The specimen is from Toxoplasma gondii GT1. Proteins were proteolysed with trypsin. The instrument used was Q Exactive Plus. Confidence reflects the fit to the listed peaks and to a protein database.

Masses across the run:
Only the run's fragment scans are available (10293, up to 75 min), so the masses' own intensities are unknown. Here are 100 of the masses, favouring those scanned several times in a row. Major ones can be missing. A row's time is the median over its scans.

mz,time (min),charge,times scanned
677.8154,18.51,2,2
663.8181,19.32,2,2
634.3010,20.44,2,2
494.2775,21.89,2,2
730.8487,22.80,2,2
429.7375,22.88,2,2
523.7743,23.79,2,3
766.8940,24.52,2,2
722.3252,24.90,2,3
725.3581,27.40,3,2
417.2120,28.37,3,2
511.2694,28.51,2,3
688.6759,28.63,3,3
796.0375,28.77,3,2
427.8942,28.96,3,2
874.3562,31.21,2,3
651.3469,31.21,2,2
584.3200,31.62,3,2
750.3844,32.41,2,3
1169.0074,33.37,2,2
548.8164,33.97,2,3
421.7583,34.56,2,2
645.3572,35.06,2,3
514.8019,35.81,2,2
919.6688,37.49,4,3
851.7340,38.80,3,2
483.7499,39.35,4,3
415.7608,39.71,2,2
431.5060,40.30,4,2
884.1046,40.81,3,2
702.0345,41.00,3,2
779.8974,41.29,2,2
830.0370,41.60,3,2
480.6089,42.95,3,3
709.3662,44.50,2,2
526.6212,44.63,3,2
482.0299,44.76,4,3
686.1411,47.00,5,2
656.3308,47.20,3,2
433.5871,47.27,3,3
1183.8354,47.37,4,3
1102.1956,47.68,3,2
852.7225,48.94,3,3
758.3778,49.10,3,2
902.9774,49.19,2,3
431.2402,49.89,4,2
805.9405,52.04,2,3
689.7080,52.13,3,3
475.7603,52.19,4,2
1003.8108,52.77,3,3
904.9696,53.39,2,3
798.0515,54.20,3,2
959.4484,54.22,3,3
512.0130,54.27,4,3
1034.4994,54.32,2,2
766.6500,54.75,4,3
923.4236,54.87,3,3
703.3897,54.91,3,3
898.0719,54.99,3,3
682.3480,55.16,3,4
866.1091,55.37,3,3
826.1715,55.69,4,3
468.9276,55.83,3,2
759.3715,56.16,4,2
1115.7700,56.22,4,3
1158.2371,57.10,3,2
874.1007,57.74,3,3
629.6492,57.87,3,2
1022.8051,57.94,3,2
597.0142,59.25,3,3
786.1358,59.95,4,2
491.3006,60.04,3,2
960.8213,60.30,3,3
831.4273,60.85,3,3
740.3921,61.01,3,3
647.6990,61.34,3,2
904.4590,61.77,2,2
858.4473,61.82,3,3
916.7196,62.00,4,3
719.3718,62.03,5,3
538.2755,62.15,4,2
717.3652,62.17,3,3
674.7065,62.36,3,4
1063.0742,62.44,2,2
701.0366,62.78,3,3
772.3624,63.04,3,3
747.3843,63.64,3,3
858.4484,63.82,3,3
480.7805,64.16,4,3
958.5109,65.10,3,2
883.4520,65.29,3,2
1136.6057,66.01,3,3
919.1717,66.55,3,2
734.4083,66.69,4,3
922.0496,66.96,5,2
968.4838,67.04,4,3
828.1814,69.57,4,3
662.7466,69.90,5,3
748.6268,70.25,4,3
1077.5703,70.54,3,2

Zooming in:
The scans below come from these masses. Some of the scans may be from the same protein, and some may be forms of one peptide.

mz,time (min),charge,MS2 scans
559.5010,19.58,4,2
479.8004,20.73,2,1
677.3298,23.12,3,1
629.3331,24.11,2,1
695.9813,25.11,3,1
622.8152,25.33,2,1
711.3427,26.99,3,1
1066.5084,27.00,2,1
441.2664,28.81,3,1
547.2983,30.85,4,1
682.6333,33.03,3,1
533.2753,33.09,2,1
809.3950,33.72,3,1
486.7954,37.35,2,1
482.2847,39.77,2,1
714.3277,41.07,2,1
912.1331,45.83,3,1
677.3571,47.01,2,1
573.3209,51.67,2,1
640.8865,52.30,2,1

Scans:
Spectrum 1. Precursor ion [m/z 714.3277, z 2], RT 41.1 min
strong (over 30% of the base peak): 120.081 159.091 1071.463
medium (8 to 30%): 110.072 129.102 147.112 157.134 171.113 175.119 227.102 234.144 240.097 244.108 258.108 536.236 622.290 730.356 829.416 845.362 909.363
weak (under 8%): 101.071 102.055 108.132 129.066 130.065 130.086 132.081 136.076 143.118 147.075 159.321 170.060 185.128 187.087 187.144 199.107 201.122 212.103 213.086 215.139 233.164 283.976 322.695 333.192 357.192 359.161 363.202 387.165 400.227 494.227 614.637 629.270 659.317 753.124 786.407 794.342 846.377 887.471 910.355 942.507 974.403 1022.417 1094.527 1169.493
Assignments: y1 +K (147.112) | y2 +S (234.144) | y4 +EM (494.227) | y7 +STY (845.362) | y8 +E (974.403) | y9 +P (1071.463) | y9²⁺ (536.236) | y10²⁺ +W (629.270) | b2 +LG (171.113) | b3 +W (357.192) | y1-H2O (129.102) | y1-NH3 (130.086) | a2 (143.118) | internal-PE-CO (199.107) | internal-PE (227.102) | internal-GW (244.108) | immonium E (102.055) | immonium Y (136.076) | immonium W (159.091)
Match: LGWPESTYEMSK
ID confidence: 99%
Source protein: Putative carbonyl reductase 1 (TGGT1_290890, S7W4F8)

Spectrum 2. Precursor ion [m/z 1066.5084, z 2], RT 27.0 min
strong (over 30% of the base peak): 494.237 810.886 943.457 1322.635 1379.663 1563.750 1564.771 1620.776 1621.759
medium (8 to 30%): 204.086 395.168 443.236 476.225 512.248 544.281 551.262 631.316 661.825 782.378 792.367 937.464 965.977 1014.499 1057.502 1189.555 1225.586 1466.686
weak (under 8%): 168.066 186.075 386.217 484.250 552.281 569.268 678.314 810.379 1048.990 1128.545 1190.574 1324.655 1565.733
Assignments: y4 (386.217) | y5 +G (443.236) | y6 +T (544.281) | y7 +S (631.316) | y11 (943.457) | y12 +A (1014.499) | y14 +GG (1128.545) | y15 +P (1225.586) | y16 +P (1322.635) | y16²⁺ (661.825) | y17 +G (1379.663) | y18 +S (1466.686) | y19 +P (1563.750) | y19²⁺ (782.378) | y20 +G (1620.776) | y20²⁺ (810.886) | y23²⁺ +PGV (937.464) | y24²⁺ +G (965.977) | b7 (512.248) | b8 +G (569.268) | b11 +PSG (810.379) | b16 (1189.555) | b6-H2O (395.168) | b7-H2O (494.237) | b8-H2O (551.262) | b11-H2O (792.367) | a7 (484.250) | parent-H2O²⁺ (1057.502)
Match: GGSGPGVGPSGPPGGAPGSASTGPGGR
ID confidence: 99%
Source protein: Splicing factor 3B subunit 4 (TGGT1_224580, S7UWB1)

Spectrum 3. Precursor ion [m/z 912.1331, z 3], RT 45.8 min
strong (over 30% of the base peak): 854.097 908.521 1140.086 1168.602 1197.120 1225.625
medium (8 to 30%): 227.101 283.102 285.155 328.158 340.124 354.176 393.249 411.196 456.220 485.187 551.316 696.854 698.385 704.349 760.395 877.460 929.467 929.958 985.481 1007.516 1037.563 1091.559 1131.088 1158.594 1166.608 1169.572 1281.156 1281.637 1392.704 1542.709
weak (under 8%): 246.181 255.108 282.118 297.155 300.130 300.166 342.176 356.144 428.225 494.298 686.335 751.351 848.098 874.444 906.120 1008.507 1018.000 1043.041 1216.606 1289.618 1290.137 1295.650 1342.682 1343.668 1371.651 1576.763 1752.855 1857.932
Assignments: y2 +VK (246.181) | y3 +F (393.249) | y4 +T (494.298) | y5 +G (551.316) | y6 +F (698.385) | y8 +PI (908.521) | y9 +E (1037.563) | y10 +E (1166.608) | y11 +E (1295.650) | y12 +P (1392.704) | y12²⁺ (696.854) | y17 (1857.932) | y17²⁺ (929.467) | y18²⁺ +R (1007.516) | y19²⁺ +A (1043.041) | y20²⁺ +P (1091.559) | y21²⁺ +P (1140.086) | y22²⁺ +G (1168.602) | y23²⁺ +G (1197.120) | y24²⁺ +G (1225.625) | b3 +GVQ (285.155) | b4 +G (342.176) | b6 +GG (456.220) | b10 (877.460) | b13 +PPS (1158.594) | b15 +PS (1342.682) | y21-H2O²⁺ (1131.088) | y24-H2O²⁺ (1216.606) | a6 (428.225) | parent-H2O³⁺ (906.120) | internal-PE (227.101) | internal-QGGG (300.130) | internal-PEE (356.144) | internal-PEEE (485.187)
Match: GVQGGGPPARPPSPSPEEEPIFGTFVK
ID confidence: 99%
Source protein: Transmembrane protein (TGGT1_247520, S7V1J0)

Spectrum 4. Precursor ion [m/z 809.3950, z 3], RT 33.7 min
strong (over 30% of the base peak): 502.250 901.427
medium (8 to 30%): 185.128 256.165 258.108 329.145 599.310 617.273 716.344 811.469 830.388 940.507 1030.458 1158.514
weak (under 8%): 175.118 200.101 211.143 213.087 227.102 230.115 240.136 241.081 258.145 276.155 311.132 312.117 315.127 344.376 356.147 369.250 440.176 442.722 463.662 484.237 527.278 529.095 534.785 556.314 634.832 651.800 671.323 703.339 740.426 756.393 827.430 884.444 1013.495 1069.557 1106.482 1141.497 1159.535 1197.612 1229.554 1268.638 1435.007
Assignments: y2 +EK (276.155) | y4 +PE (502.250) | y5 +D (617.273) | y6 +V (716.344) | y7 +N (830.388) | y8 +A (901.427) | y9 +E (1030.458) | y10 +Q (1158.514) | y11 +A (1229.554) | b2 +LA (185.128) | b3 +A (256.165) | b4 +L (369.250) | b7 +KDQ (740.426) | b8 +A (811.469) | b9 +E (940.507) | b10²⁺ +Q (534.785) | b11 +E (1197.612) | b11²⁺ (599.310) | b12 +A (1268.638) | b12²⁺ (634.832) | y2-H2O (258.145) | y4-H2O (484.237) | y10-NH3 (1141.497) | internal-QA (200.101) | internal-DP (213.087) | internal-PE (227.102) | internal-EQ-CO (230.115) | internal-EQ (258.108) | internal-QAE-H2O (311.132) | internal-DQA (315.127) | internal-QAE (329.145) | internal-PEE (356.147)
Match: LAALKDQAEQEAQEANVDPEEK
ID confidence: 99%
Source protein: Inner membrane complex protein IMC2A (TGGT1_228170, S7UX86)

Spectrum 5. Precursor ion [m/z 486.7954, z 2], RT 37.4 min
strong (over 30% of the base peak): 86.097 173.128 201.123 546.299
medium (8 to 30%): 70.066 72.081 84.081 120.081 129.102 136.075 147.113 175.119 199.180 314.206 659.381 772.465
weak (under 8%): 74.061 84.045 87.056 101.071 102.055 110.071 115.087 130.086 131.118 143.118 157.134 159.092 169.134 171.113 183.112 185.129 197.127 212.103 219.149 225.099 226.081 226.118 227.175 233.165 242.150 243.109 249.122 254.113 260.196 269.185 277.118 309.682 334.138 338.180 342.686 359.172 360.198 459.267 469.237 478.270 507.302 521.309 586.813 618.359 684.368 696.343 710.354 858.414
Assignments: y1 +R (175.119) | y4 +NKE (546.299) | y5 +L (659.381) | y6 +L (772.465) | b2 +TV (201.123) | b3 +L (314.206) | b2-H2O (183.112) | a1 (74.061) | a2 (173.128) | internal-LL-CO (199.180) | internal-LL (227.175) | immonium V (72.081) | immonium E-H2O (84.045) | immonium K-NH3 (84.081) | immonium L/I (86.097) | immonium N (87.056) | immonium E (102.055)
Match: TVLLNKER
ID confidence: 35%
Other possibilities: anything else, 65%
Source protein: Uncharacterized protein (TGGT1_238170, S7W676), if the peptide is right

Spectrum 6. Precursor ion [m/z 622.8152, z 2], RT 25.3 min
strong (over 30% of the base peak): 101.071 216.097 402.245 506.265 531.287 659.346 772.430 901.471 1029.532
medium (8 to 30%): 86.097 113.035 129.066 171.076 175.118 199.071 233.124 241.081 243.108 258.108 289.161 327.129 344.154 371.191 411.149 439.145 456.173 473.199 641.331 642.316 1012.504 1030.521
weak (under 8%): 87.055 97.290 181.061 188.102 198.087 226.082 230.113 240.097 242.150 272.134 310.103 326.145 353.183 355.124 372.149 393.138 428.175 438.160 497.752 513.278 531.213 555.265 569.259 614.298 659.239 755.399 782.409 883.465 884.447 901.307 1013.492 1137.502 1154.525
Assignments: y1 +R (175.118) | y4 +QDI (531.287) | y5 +Q (659.346) | y6 +L (772.430) | y7 +E (901.471) | y8 +Q (1029.532) | b2 +GA (129.066) | b3 +S (216.097) | b4 +Q (344.154) | b5 +E (473.199) | y4-H2O (513.278) | y5-H2O (641.331) | y5-NH3 (642.316) | y6-NH3 (755.399) | y7-H2O (883.465) | y7-NH3 (884.447) | y8-NH3 (1012.504) | y8-H2O²⁺ (506.265) | b3-H2O (198.087) | b4-H2O (326.145) | b4-NH3 (327.129) | b5-NH3 (456.173) | b6-NH3 (569.259) | a2 (101.071) | a3 (188.102) | parent-NH3²⁺ (614.298) | internal-QE-CO (230.113) | internal-QE-H2O (240.097) | internal-LQ (242.150) | internal-QE (258.108) | internal-QEL-H2O (353.183) | internal-QEL (371.191) | internal-QQD (372.149) | immonium L/I (86.097)
Match: GASQELQQDIR
ID confidence: 75%
Other possibilities: anything else, 25%

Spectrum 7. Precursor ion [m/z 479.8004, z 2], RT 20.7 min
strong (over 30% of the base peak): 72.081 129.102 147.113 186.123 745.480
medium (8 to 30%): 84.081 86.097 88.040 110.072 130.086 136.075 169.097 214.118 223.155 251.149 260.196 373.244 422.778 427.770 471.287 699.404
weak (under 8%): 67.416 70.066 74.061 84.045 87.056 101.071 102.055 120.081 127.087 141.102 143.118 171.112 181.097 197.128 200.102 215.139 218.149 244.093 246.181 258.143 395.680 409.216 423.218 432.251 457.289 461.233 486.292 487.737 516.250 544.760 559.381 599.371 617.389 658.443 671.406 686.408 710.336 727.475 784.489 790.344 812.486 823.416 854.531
Assignments: -
Match: unknown

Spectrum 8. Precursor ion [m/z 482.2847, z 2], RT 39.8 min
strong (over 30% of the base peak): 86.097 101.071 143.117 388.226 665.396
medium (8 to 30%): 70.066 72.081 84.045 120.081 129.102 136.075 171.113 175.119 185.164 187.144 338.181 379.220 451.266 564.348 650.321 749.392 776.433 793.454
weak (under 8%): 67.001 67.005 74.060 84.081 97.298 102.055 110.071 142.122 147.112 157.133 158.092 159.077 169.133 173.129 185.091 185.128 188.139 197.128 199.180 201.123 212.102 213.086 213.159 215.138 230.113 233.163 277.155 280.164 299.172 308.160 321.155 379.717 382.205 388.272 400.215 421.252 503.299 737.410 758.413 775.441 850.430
Assignments: y1 +R (175.119) | y2 +Y (338.181) | y3 +L (451.266) | y4 +L (564.348) | y5 +T (665.396) | y6 +Q (793.454) | b2 +GL (171.113) | b3 +Q (299.172) | b4 +T (400.215) | y1-NH3 (158.092) | y2-NH3 (321.155) | y6-H2O (775.441) | y6-NH3 (776.433) | y6-H2O²⁺ (388.226) | b4-H2O (382.205) | a2 (143.117) | internal-TL-CO (187.144) | internal-TL-H2O (197.128) | internal-QT-H2O (212.102) | internal-TL (215.138) | internal-QT (230.113) | internal-LY (277.155) | immonium T (74.060) | immonium Q-NH3 (84.045) | immonium L/I (86.097) | immonium Q (101.071) | immonium Y (136.075)
Match: GLQTLLYR
ID confidence: 99%
Source protein: Inner membrane complex protein IMC2A (TGGT1_228170, S7UX86)

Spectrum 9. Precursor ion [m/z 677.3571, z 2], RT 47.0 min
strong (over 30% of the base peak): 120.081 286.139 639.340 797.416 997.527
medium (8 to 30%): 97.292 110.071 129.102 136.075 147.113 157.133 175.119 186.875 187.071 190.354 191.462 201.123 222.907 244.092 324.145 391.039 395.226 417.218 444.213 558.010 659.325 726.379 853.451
Assignments: y1 +K (147.113) | y3 +TF (395.226) | y5 +PF (639.340) | y6 +S (726.379) | y7 +A (797.416) | y9 +SI (997.527) | b3 +LGD (286.139) | b5 +AS (444.213) | y1-H2O (129.102) | internal-DA (187.071) | internal-SI (201.123) | internal-GDA (244.092) | immonium F (120.081)
Match: LGDASIASPFTFK
ID confidence: 99%
Source protein: P-type ATPase A domain-containing protein (TGGT1_318460, A0A125YKZ3)

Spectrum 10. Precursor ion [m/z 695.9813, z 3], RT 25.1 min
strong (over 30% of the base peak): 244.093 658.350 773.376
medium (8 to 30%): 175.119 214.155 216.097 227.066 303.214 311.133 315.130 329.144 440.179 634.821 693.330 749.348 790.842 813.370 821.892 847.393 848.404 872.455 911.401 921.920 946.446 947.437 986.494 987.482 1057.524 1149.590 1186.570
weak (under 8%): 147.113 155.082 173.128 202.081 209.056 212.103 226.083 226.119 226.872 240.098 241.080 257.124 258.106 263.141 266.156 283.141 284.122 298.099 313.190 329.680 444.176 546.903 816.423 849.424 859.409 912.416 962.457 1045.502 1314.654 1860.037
Assignments: y1 +R (175.119) | y2 +K (303.214) | y5 +PEE (658.350) | y5²⁺ (329.680) | y6 +D (773.376) | y7 +V (872.455) | y8 +N (986.494) | y9 +A (1057.524) | y10 +E (1186.570) | y12²⁺ +AQ (693.330) | y14²⁺ +QE (821.892) | y16²⁺ +AE (921.920) | b2 +DQ (244.093) | b3 +A (315.130) | b4 +E (444.176) | y13-NH3²⁺ (749.348) | y14-NH3²⁺ (813.370) | b2-H2O (226.083) | b2-NH3 (227.066) | b3-NH3 (298.099) | a2 (216.097) | internal-EQ-H2O (240.098) | internal-EQ (258.106) | internal-QAE-H2O (311.133) | internal-QAE (329.144)
Match: DQAEQEAQEANVDPEEKR
ID confidence: 99%
Source protein: Inner membrane complex protein IMC2A (TGGT1_228170, S7UX86)

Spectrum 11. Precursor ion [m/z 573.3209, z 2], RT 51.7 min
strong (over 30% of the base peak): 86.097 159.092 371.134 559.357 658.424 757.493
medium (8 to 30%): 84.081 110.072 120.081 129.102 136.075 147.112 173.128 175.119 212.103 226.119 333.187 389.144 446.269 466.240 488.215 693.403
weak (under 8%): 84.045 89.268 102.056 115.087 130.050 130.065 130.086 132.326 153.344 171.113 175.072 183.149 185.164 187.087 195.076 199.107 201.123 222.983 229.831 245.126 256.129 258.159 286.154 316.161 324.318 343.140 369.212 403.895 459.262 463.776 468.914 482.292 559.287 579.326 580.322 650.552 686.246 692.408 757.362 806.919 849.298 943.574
Assignments: y1 +R (175.119) | y3 +GT (333.187) | y4 +L (446.269) | y5 +L (559.357) | y6 +V (658.424) | y7 +V (757.493) | y8 +W (943.574) | b3 +DSW (389.144) | b4 +V (488.215) | y2-H2O (258.159) | y3-NH3 (316.161) | y8-NH3²⁺ (463.776) | b3-H2O (371.134) | a2 (175.072) | internal-LG (171.113) | internal-WV (286.154) | immonium L/I (86.097) | immonium W (159.092)
Match: DSWVVLLGTR
ID confidence: 99%
Source protein: Putative carbonyl reductase 1 (TGGT1_290890, S7W4F8)

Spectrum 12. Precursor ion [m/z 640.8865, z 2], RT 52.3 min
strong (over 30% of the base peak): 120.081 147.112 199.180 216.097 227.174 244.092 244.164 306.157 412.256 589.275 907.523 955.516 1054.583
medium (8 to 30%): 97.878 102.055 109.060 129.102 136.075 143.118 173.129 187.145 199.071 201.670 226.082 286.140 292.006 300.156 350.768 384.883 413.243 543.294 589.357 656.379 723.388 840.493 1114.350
Assignments: y1 +K (147.112) | y2 +P (244.164) | y4 +PA (412.256) | y5 +M (543.294) | y6 +L (656.379) | y8 +AL (840.493) | y9 +D (955.516) | y10 +V (1054.583) | b2 +LL (227.174) | y1-H2O (129.102) | a2 (199.180) | internal-VDA (286.140) | internal-DAL (300.156)
Match: LLVDALLMPAPK
ID confidence: 99%
Source protein: AP2 domain transcription factor AP2X-4 (TGGT1_224050, S7W4Q7)

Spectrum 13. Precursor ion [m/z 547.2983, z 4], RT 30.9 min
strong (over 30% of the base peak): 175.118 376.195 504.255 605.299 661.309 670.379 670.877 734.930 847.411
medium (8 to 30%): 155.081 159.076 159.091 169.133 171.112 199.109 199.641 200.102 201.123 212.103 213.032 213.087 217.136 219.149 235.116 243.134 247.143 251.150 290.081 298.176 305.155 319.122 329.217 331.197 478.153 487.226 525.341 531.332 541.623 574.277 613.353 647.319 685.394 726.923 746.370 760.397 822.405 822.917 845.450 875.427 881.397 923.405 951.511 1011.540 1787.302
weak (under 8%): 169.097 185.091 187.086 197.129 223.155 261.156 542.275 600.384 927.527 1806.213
Assignments: y1 +R (175.118) | y4 +GGS (376.195) | y5 +Q (504.255) | y6 +T (605.299) | y8 +LE (847.411) | b3 +KVT (329.217) | b5 +PV (525.341) | b9 (927.527) | b12²⁺ +VQA (613.353) | b13²⁺ +N (670.379) | b14²⁺ +L (726.923) | y5-NH3 (487.226) | y16-H2O²⁺ (822.405) | y16-NH3²⁺ (822.917) | internal-VTP (298.176) | b13²⁺ iso1 (670.877)
Match: KVTPVPAPHVQANLETQGGSR
ID confidence: 99%
Source protein: Inner membrane complex protein IMC2A (TGGT1_228170, S7UX86)

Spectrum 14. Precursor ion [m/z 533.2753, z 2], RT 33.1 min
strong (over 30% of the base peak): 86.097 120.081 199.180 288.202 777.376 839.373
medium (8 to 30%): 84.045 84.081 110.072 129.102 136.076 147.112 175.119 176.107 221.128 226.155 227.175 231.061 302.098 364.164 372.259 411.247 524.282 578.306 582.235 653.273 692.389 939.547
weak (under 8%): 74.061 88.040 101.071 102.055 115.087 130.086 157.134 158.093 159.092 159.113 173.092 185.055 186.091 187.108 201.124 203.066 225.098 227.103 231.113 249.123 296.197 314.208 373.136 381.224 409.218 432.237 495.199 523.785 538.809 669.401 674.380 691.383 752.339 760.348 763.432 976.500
Assignments: y1 +K (147.112) | y3 +C(cam)G (364.164) | y4 +M (495.199) | y5 +S (582.235) | y6 +A (653.273) | y7 +V (752.339) | y8 +S (839.373) | b2 +II (227.175) | b3 +S (314.208) | y1-H2O (129.102) | y1-NH3 (130.086) | y2-NH3 (187.108) | b3-H2O (296.197) | a2 (199.180) | immonium K-NH3 (84.081) | immonium L/I (86.097)
Match: IISVASMC(cam)GK
ID confidence: 99%
Source protein: Putative carbonyl reductase 1 (TGGT1_290890, S7W4F8)

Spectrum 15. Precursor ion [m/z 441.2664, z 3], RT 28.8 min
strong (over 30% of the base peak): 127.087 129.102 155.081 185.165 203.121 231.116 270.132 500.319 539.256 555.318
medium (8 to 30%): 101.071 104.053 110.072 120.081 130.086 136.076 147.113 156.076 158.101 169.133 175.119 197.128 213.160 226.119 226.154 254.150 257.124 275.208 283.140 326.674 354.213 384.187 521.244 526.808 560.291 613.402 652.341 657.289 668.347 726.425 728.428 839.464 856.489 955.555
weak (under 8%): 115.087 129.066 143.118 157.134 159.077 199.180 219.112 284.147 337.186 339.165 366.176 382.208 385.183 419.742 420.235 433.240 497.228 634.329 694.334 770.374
Assignments: y1 +K (147.113) | y2 +K (275.208) | y4 +PQ (500.319) | y5 +L (613.402) | y6 +D (728.428) | y7 +Q (856.489) | y8 +V (955.555) | y9²⁺ +P (526.808) | y10²⁺ +G (555.318) | b2 +LV (213.160) | y1-H2O (129.102) | y1-NH3 (130.086) | y7-NH3 (839.464) | y7-H2O²⁺ (419.742) | y7-NH3²⁺ (420.235) | a2 (185.165) | internal-VGP (254.150) | internal-PQK (354.213) | internal-GPVQ (382.208) | immonium Q (101.071)
Match: LVGPVQDLPQKK
ID confidence: 99%
Source protein: Inner membrane complex protein IMC2A (TGGT1_228170, S7UX86)

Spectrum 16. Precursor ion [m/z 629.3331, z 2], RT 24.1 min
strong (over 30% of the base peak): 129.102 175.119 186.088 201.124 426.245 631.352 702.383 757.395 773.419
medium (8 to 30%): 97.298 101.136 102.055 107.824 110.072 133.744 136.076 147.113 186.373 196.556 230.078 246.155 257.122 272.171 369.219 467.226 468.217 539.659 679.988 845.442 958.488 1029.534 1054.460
Assignments: y1 +R (175.119) | y2 +A (246.155) | y7 (631.352) | y8 +A (702.383) | y9 +A (773.419) | y11 +NA (958.488) | y12 +A (1029.534) | b5-H2O (467.226) | b5-NH3 (468.217) | a1 (102.055) | a2 (201.124) | internal-ANA (257.122)
Match: EVANAAASAGAVAR
ID confidence: 99%
Source protein: CNH domain-containing protein (TGGT1_315530, S7VV57)

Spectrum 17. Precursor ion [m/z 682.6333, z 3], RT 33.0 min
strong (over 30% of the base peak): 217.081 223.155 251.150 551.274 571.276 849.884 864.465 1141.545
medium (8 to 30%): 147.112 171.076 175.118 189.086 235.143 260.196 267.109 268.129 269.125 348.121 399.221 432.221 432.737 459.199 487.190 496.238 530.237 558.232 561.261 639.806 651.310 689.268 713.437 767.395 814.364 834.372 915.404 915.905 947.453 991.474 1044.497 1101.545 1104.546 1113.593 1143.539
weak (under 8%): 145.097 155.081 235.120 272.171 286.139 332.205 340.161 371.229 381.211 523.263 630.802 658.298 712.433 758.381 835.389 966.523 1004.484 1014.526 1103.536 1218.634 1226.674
Assignments: y1 +R (175.118) | y4 +GAE (432.221) | y5 +E (561.261) | y9 (947.453) | y10 +P (1044.497) | y11 +P (1141.545) | y11²⁺ (571.276) | y12²⁺ +H (639.806) | y15²⁺ +GYE (814.364) | y16²⁺ +A (849.884) | y17²⁺ +M (915.404) | b2 +TD (217.081) | b3 +M (348.121) | y12-H2O²⁺ (630.802) | a2 (189.086) | internal-HP (235.120) | internal-EH (267.109) | internal-GYEH (487.190) | y17²⁺ iso1 (915.905)
Match: TDMAGYEHPPLSADEGAER
ID confidence: 99%
Source protein: Putative carbonyl reductase 1 (TGGT1_290890, S7W4F8)

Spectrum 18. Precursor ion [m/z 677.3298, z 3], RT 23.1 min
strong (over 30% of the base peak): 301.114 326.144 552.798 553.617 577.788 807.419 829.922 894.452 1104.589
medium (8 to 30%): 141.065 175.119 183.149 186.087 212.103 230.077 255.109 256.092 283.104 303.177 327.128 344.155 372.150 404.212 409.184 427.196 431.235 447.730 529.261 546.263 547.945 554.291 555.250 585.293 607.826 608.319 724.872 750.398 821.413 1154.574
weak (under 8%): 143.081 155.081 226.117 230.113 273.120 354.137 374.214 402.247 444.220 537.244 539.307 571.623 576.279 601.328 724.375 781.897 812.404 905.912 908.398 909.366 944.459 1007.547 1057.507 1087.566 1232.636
Assignments: y1 +R (175.119) | y2 +Q (303.177) | y3 +V (402.247) | y4 +H (539.307) | y6 +PN (750.398) | y7 +G (807.419) | y7²⁺ (404.212) | y8 +S (894.452) | y8²⁺ (447.730) | y9 +L (1007.547) | y10 +P (1104.589) | y10²⁺ (552.798) | y11 +Q (1232.636) | y13²⁺ +NT (724.375) | y15²⁺ +PN (829.922) | b3 +AGG (186.087) | b4 +D (301.114) | b5 +A (372.150) | y10-NH3 (1087.566) | y11-H2O²⁺ (607.826) | y11-NH3²⁺ (608.319) | y15-NH3²⁺ (821.413) | b4-H2O (283.104) | b5-H2O (354.137) | b10-NH3 (909.366) | a4 (273.120) | a5 (344.155) | internal-GP (155.081) | internal-PN (212.103) | internal-QP (226.117) | internal-GGD (230.077) | internal-TQ (230.113) | internal-PNN (326.144) | internal-PNNT (427.196) | internal-PNNTQ (555.250)
Match: AGGDAPNNTQPLSGPNHVQR
ID confidence: 99%
Source protein: AP2 domain transcription factor AP2X-4 (TGGT1_224050, S7W4Q7)

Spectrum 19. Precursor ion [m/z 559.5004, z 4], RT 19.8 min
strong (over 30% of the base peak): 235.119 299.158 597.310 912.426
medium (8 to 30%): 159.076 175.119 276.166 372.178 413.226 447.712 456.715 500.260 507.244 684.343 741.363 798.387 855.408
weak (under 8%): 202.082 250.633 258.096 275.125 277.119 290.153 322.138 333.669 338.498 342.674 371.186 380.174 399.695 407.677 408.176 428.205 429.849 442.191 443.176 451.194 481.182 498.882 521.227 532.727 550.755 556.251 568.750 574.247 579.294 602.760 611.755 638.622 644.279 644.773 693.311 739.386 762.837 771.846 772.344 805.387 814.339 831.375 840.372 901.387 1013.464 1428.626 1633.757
Assignments: y1 +R (175.119) | y2 +T (276.166) | y3 +H (413.226) | y4 +S (500.260) | y4²⁺ (250.633) | y5 +P (597.310) | y5²⁺ (299.158) | y6 +S (684.343) | y6²⁺ (342.674) | y7 +G (741.363) | y7²⁺ (371.186) | y8 +G (798.387) | y8²⁺ (399.695) | y9 +G (855.408) | y9²⁺ (428.205) | y10 +G (912.426) | y10²⁺ (456.715) | y11 +T (1013.464) | y11²⁺ (507.244) | y11³⁺ (338.498) | y12²⁺ +S (550.755) | y16²⁺ (771.846) | y17²⁺ +H (840.372) | y19³⁺ +PH (638.622) | b2 +SA (159.076) | b3 +Y (322.138) | b5 +PH (556.251) | b6 +H (693.311) | b11²⁺ (611.755) | b11³⁺ (408.176) | b15³⁺ (498.882) | y5-H2O (579.294) | y5-H2O²⁺ (290.153) | y6-H2O²⁺ (333.669) | y10-H2O²⁺ (447.712) | y16-H2O²⁺ (762.837) | y17-H2O²⁺ (831.375) | b7-H2O (772.344) | b11-H2O²⁺ (602.760) | internal-GGS (202.082) | internal-PH (235.119) | internal-HH (275.125) | internal-PHH (372.178) | internal-PTED (443.176)
Match: SAYPHHPTEDSTGGGGSPSHTR
ID confidence: 99%
Source protein: Transmembrane protein (TGGT1_247520, S7V1J0)

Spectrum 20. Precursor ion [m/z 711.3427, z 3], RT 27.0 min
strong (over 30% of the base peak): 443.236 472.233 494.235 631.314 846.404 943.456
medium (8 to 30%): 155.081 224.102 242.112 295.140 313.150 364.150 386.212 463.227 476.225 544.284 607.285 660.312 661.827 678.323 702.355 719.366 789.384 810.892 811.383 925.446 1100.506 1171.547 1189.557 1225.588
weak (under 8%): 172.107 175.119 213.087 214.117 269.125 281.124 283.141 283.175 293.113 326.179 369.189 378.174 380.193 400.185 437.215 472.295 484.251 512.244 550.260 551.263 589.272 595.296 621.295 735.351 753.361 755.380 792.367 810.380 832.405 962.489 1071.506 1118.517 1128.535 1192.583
Same neutral mass as scan 2, in a different charge state and at about the same time. The peaks in common include scan 2's y5, y6, y7, y11, y14, y15, y16²⁺ and y20²⁺.
Assignments: y1 +R (175.119) | y4 +PGG (386.212) | y5 +G (443.236) | y6 +T (544.284) | y7 +S (631.314) | y8 +A (702.355) | y9 +S (789.384) | y10 +G (846.404) | y11 +P (943.456) | y11²⁺ (472.233) | y13 +GA (1071.506) | y14 +G (1128.535) | y15 +P (1225.588) | y16²⁺ +P (661.827) | y20²⁺ (810.892) | b7 (512.244) | b10 +GPS (753.361) | b11 +G (810.380) | b15 (1118.517) | b16 +A (1189.557) | y4-NH3 (369.189) | y11-H2O (925.446) | y11-H2O²⁺ (463.227) | b7-H2O (494.235) | b8-H2O (551.263) | b11-H2O (792.367) | b15-H2O (1100.506) | b16-H2O (1171.547) | a7 (484.251) | internal-GP (155.081) | internal-GVG (214.117) | internal-SGP-H2O (224.102) | internal-SGP (242.112) | internal-GPGG (269.125) | internal-PGGA (283.141) | internal-APGS (313.150) | internal-PPGGA (380.193) | internal-PGGAPG (437.215)
Match: GGSGPGVGPSGPPGGAPGSASTGPGGR
ID confidence: 99%
Source protein: Splicing factor 3B subunit 4 (TGGT1_224580, S7UWB1)

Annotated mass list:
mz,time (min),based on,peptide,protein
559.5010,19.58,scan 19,SAYPHHPTEDSTGGGGSPSHTR,Transmembrane protein (S7V1J0)
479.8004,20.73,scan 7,unknown,-
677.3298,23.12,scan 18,AGGDAPNNTQPLSGPNHVQR,AP2 domain transcription factor AP2X-4 (S7W4Q7)
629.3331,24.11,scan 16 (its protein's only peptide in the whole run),EVANAAASAGAVAR,CNH domain-containing protein (S7VV57) (rests on one peptide)
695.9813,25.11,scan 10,DQAEQEAQEANVDPEEKR,Inner membrane complex protein IMC2A (S7UX86)
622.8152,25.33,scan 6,GASQELQQDIR (uncertain),-
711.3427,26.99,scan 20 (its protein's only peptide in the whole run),GGSGPGVGPSGPPGGAPGSASTGPGGR,Splicing factor 3B subunit 4 (S7UWB1) (rests on one peptide)
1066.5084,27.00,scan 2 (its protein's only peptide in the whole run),GGSGPGVGPSGPPGGAPGSASTGPGGR,Splicing factor 3B subunit 4 (S7UWB1) (rests on one peptide)
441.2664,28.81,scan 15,LVGPVQDLPQKK,Inner membrane complex protein IMC2A (S7UX86)
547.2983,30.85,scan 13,KVTPVPAPHVQANLETQGGSR,Inner membrane complex protein IMC2A (S7UX86)
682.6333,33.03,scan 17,TDMAGYEHPPLSADEGAER,Putative carbonyl reductase 1 (S7W4F8)
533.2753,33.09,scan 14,IISVASMC(cam)GK,Putative carbonyl reductase 1 (S7W4F8)
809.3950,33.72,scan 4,LAALKDQAEQEAQEANVDPEEK,Inner membrane complex protein IMC2A (S7UX86)
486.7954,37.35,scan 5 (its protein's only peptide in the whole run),TVLLNKER (only a guess),"Uncharacterized protein (S7W676), if the peptide is right (rests on one peptide)"
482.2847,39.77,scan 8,GLQTLLYR,Inner membrane complex protein IMC2A (S7UX86)
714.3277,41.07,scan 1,LGWPESTYEMSK,Putative carbonyl reductase 1 (S7W4F8)
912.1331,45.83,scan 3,GVQGGGPPARPPSPSPEEEPIFGTFVK,Transmembrane protein (S7V1J0)
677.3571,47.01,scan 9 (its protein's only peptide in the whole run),LGDASIASPFTFK,P-type ATPase A domain-containing protein (A0A125YKZ3) (rests on one peptide)
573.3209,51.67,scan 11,DSWVVLLGTR,Putative carbonyl reductase 1 (S7W4F8)
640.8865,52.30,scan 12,LLVDALLMPAPK,AP2 domain transcription factor AP2X-4 (S7W4Q7)

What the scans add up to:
- Scans 1, 11, 14 and 17: 4 peptides of Putative carbonyl reductase 1 (TGGT1_290890, S7W4F8). These scans cover residues 136-145, 244-253, 296-307 and 346-364 of its 411 residues.
- Scans 3 and 19: 2 peptides of Transmembrane protein (TGGT1_247520, S7V1J0). These scans cover residues 64-90 and 228-249 of its 256 residues.
- Scans 4, 8, 10, 13 and 15: 5 peptides of Inner membrane complex protein IMC2A (TGGT1_228170, S7UX86). These scans cover residues 1243-1263, 1302-1313, 1320-1342 and 1431-1438 of its 1596 residues.
- Scans 12 and 18: 2 peptides of AP2 domain transcription factor AP2X-4 (TGGT1_224050, S7W4Q7). These scans cover residues 434-445 and 860-879 of its 896 residues.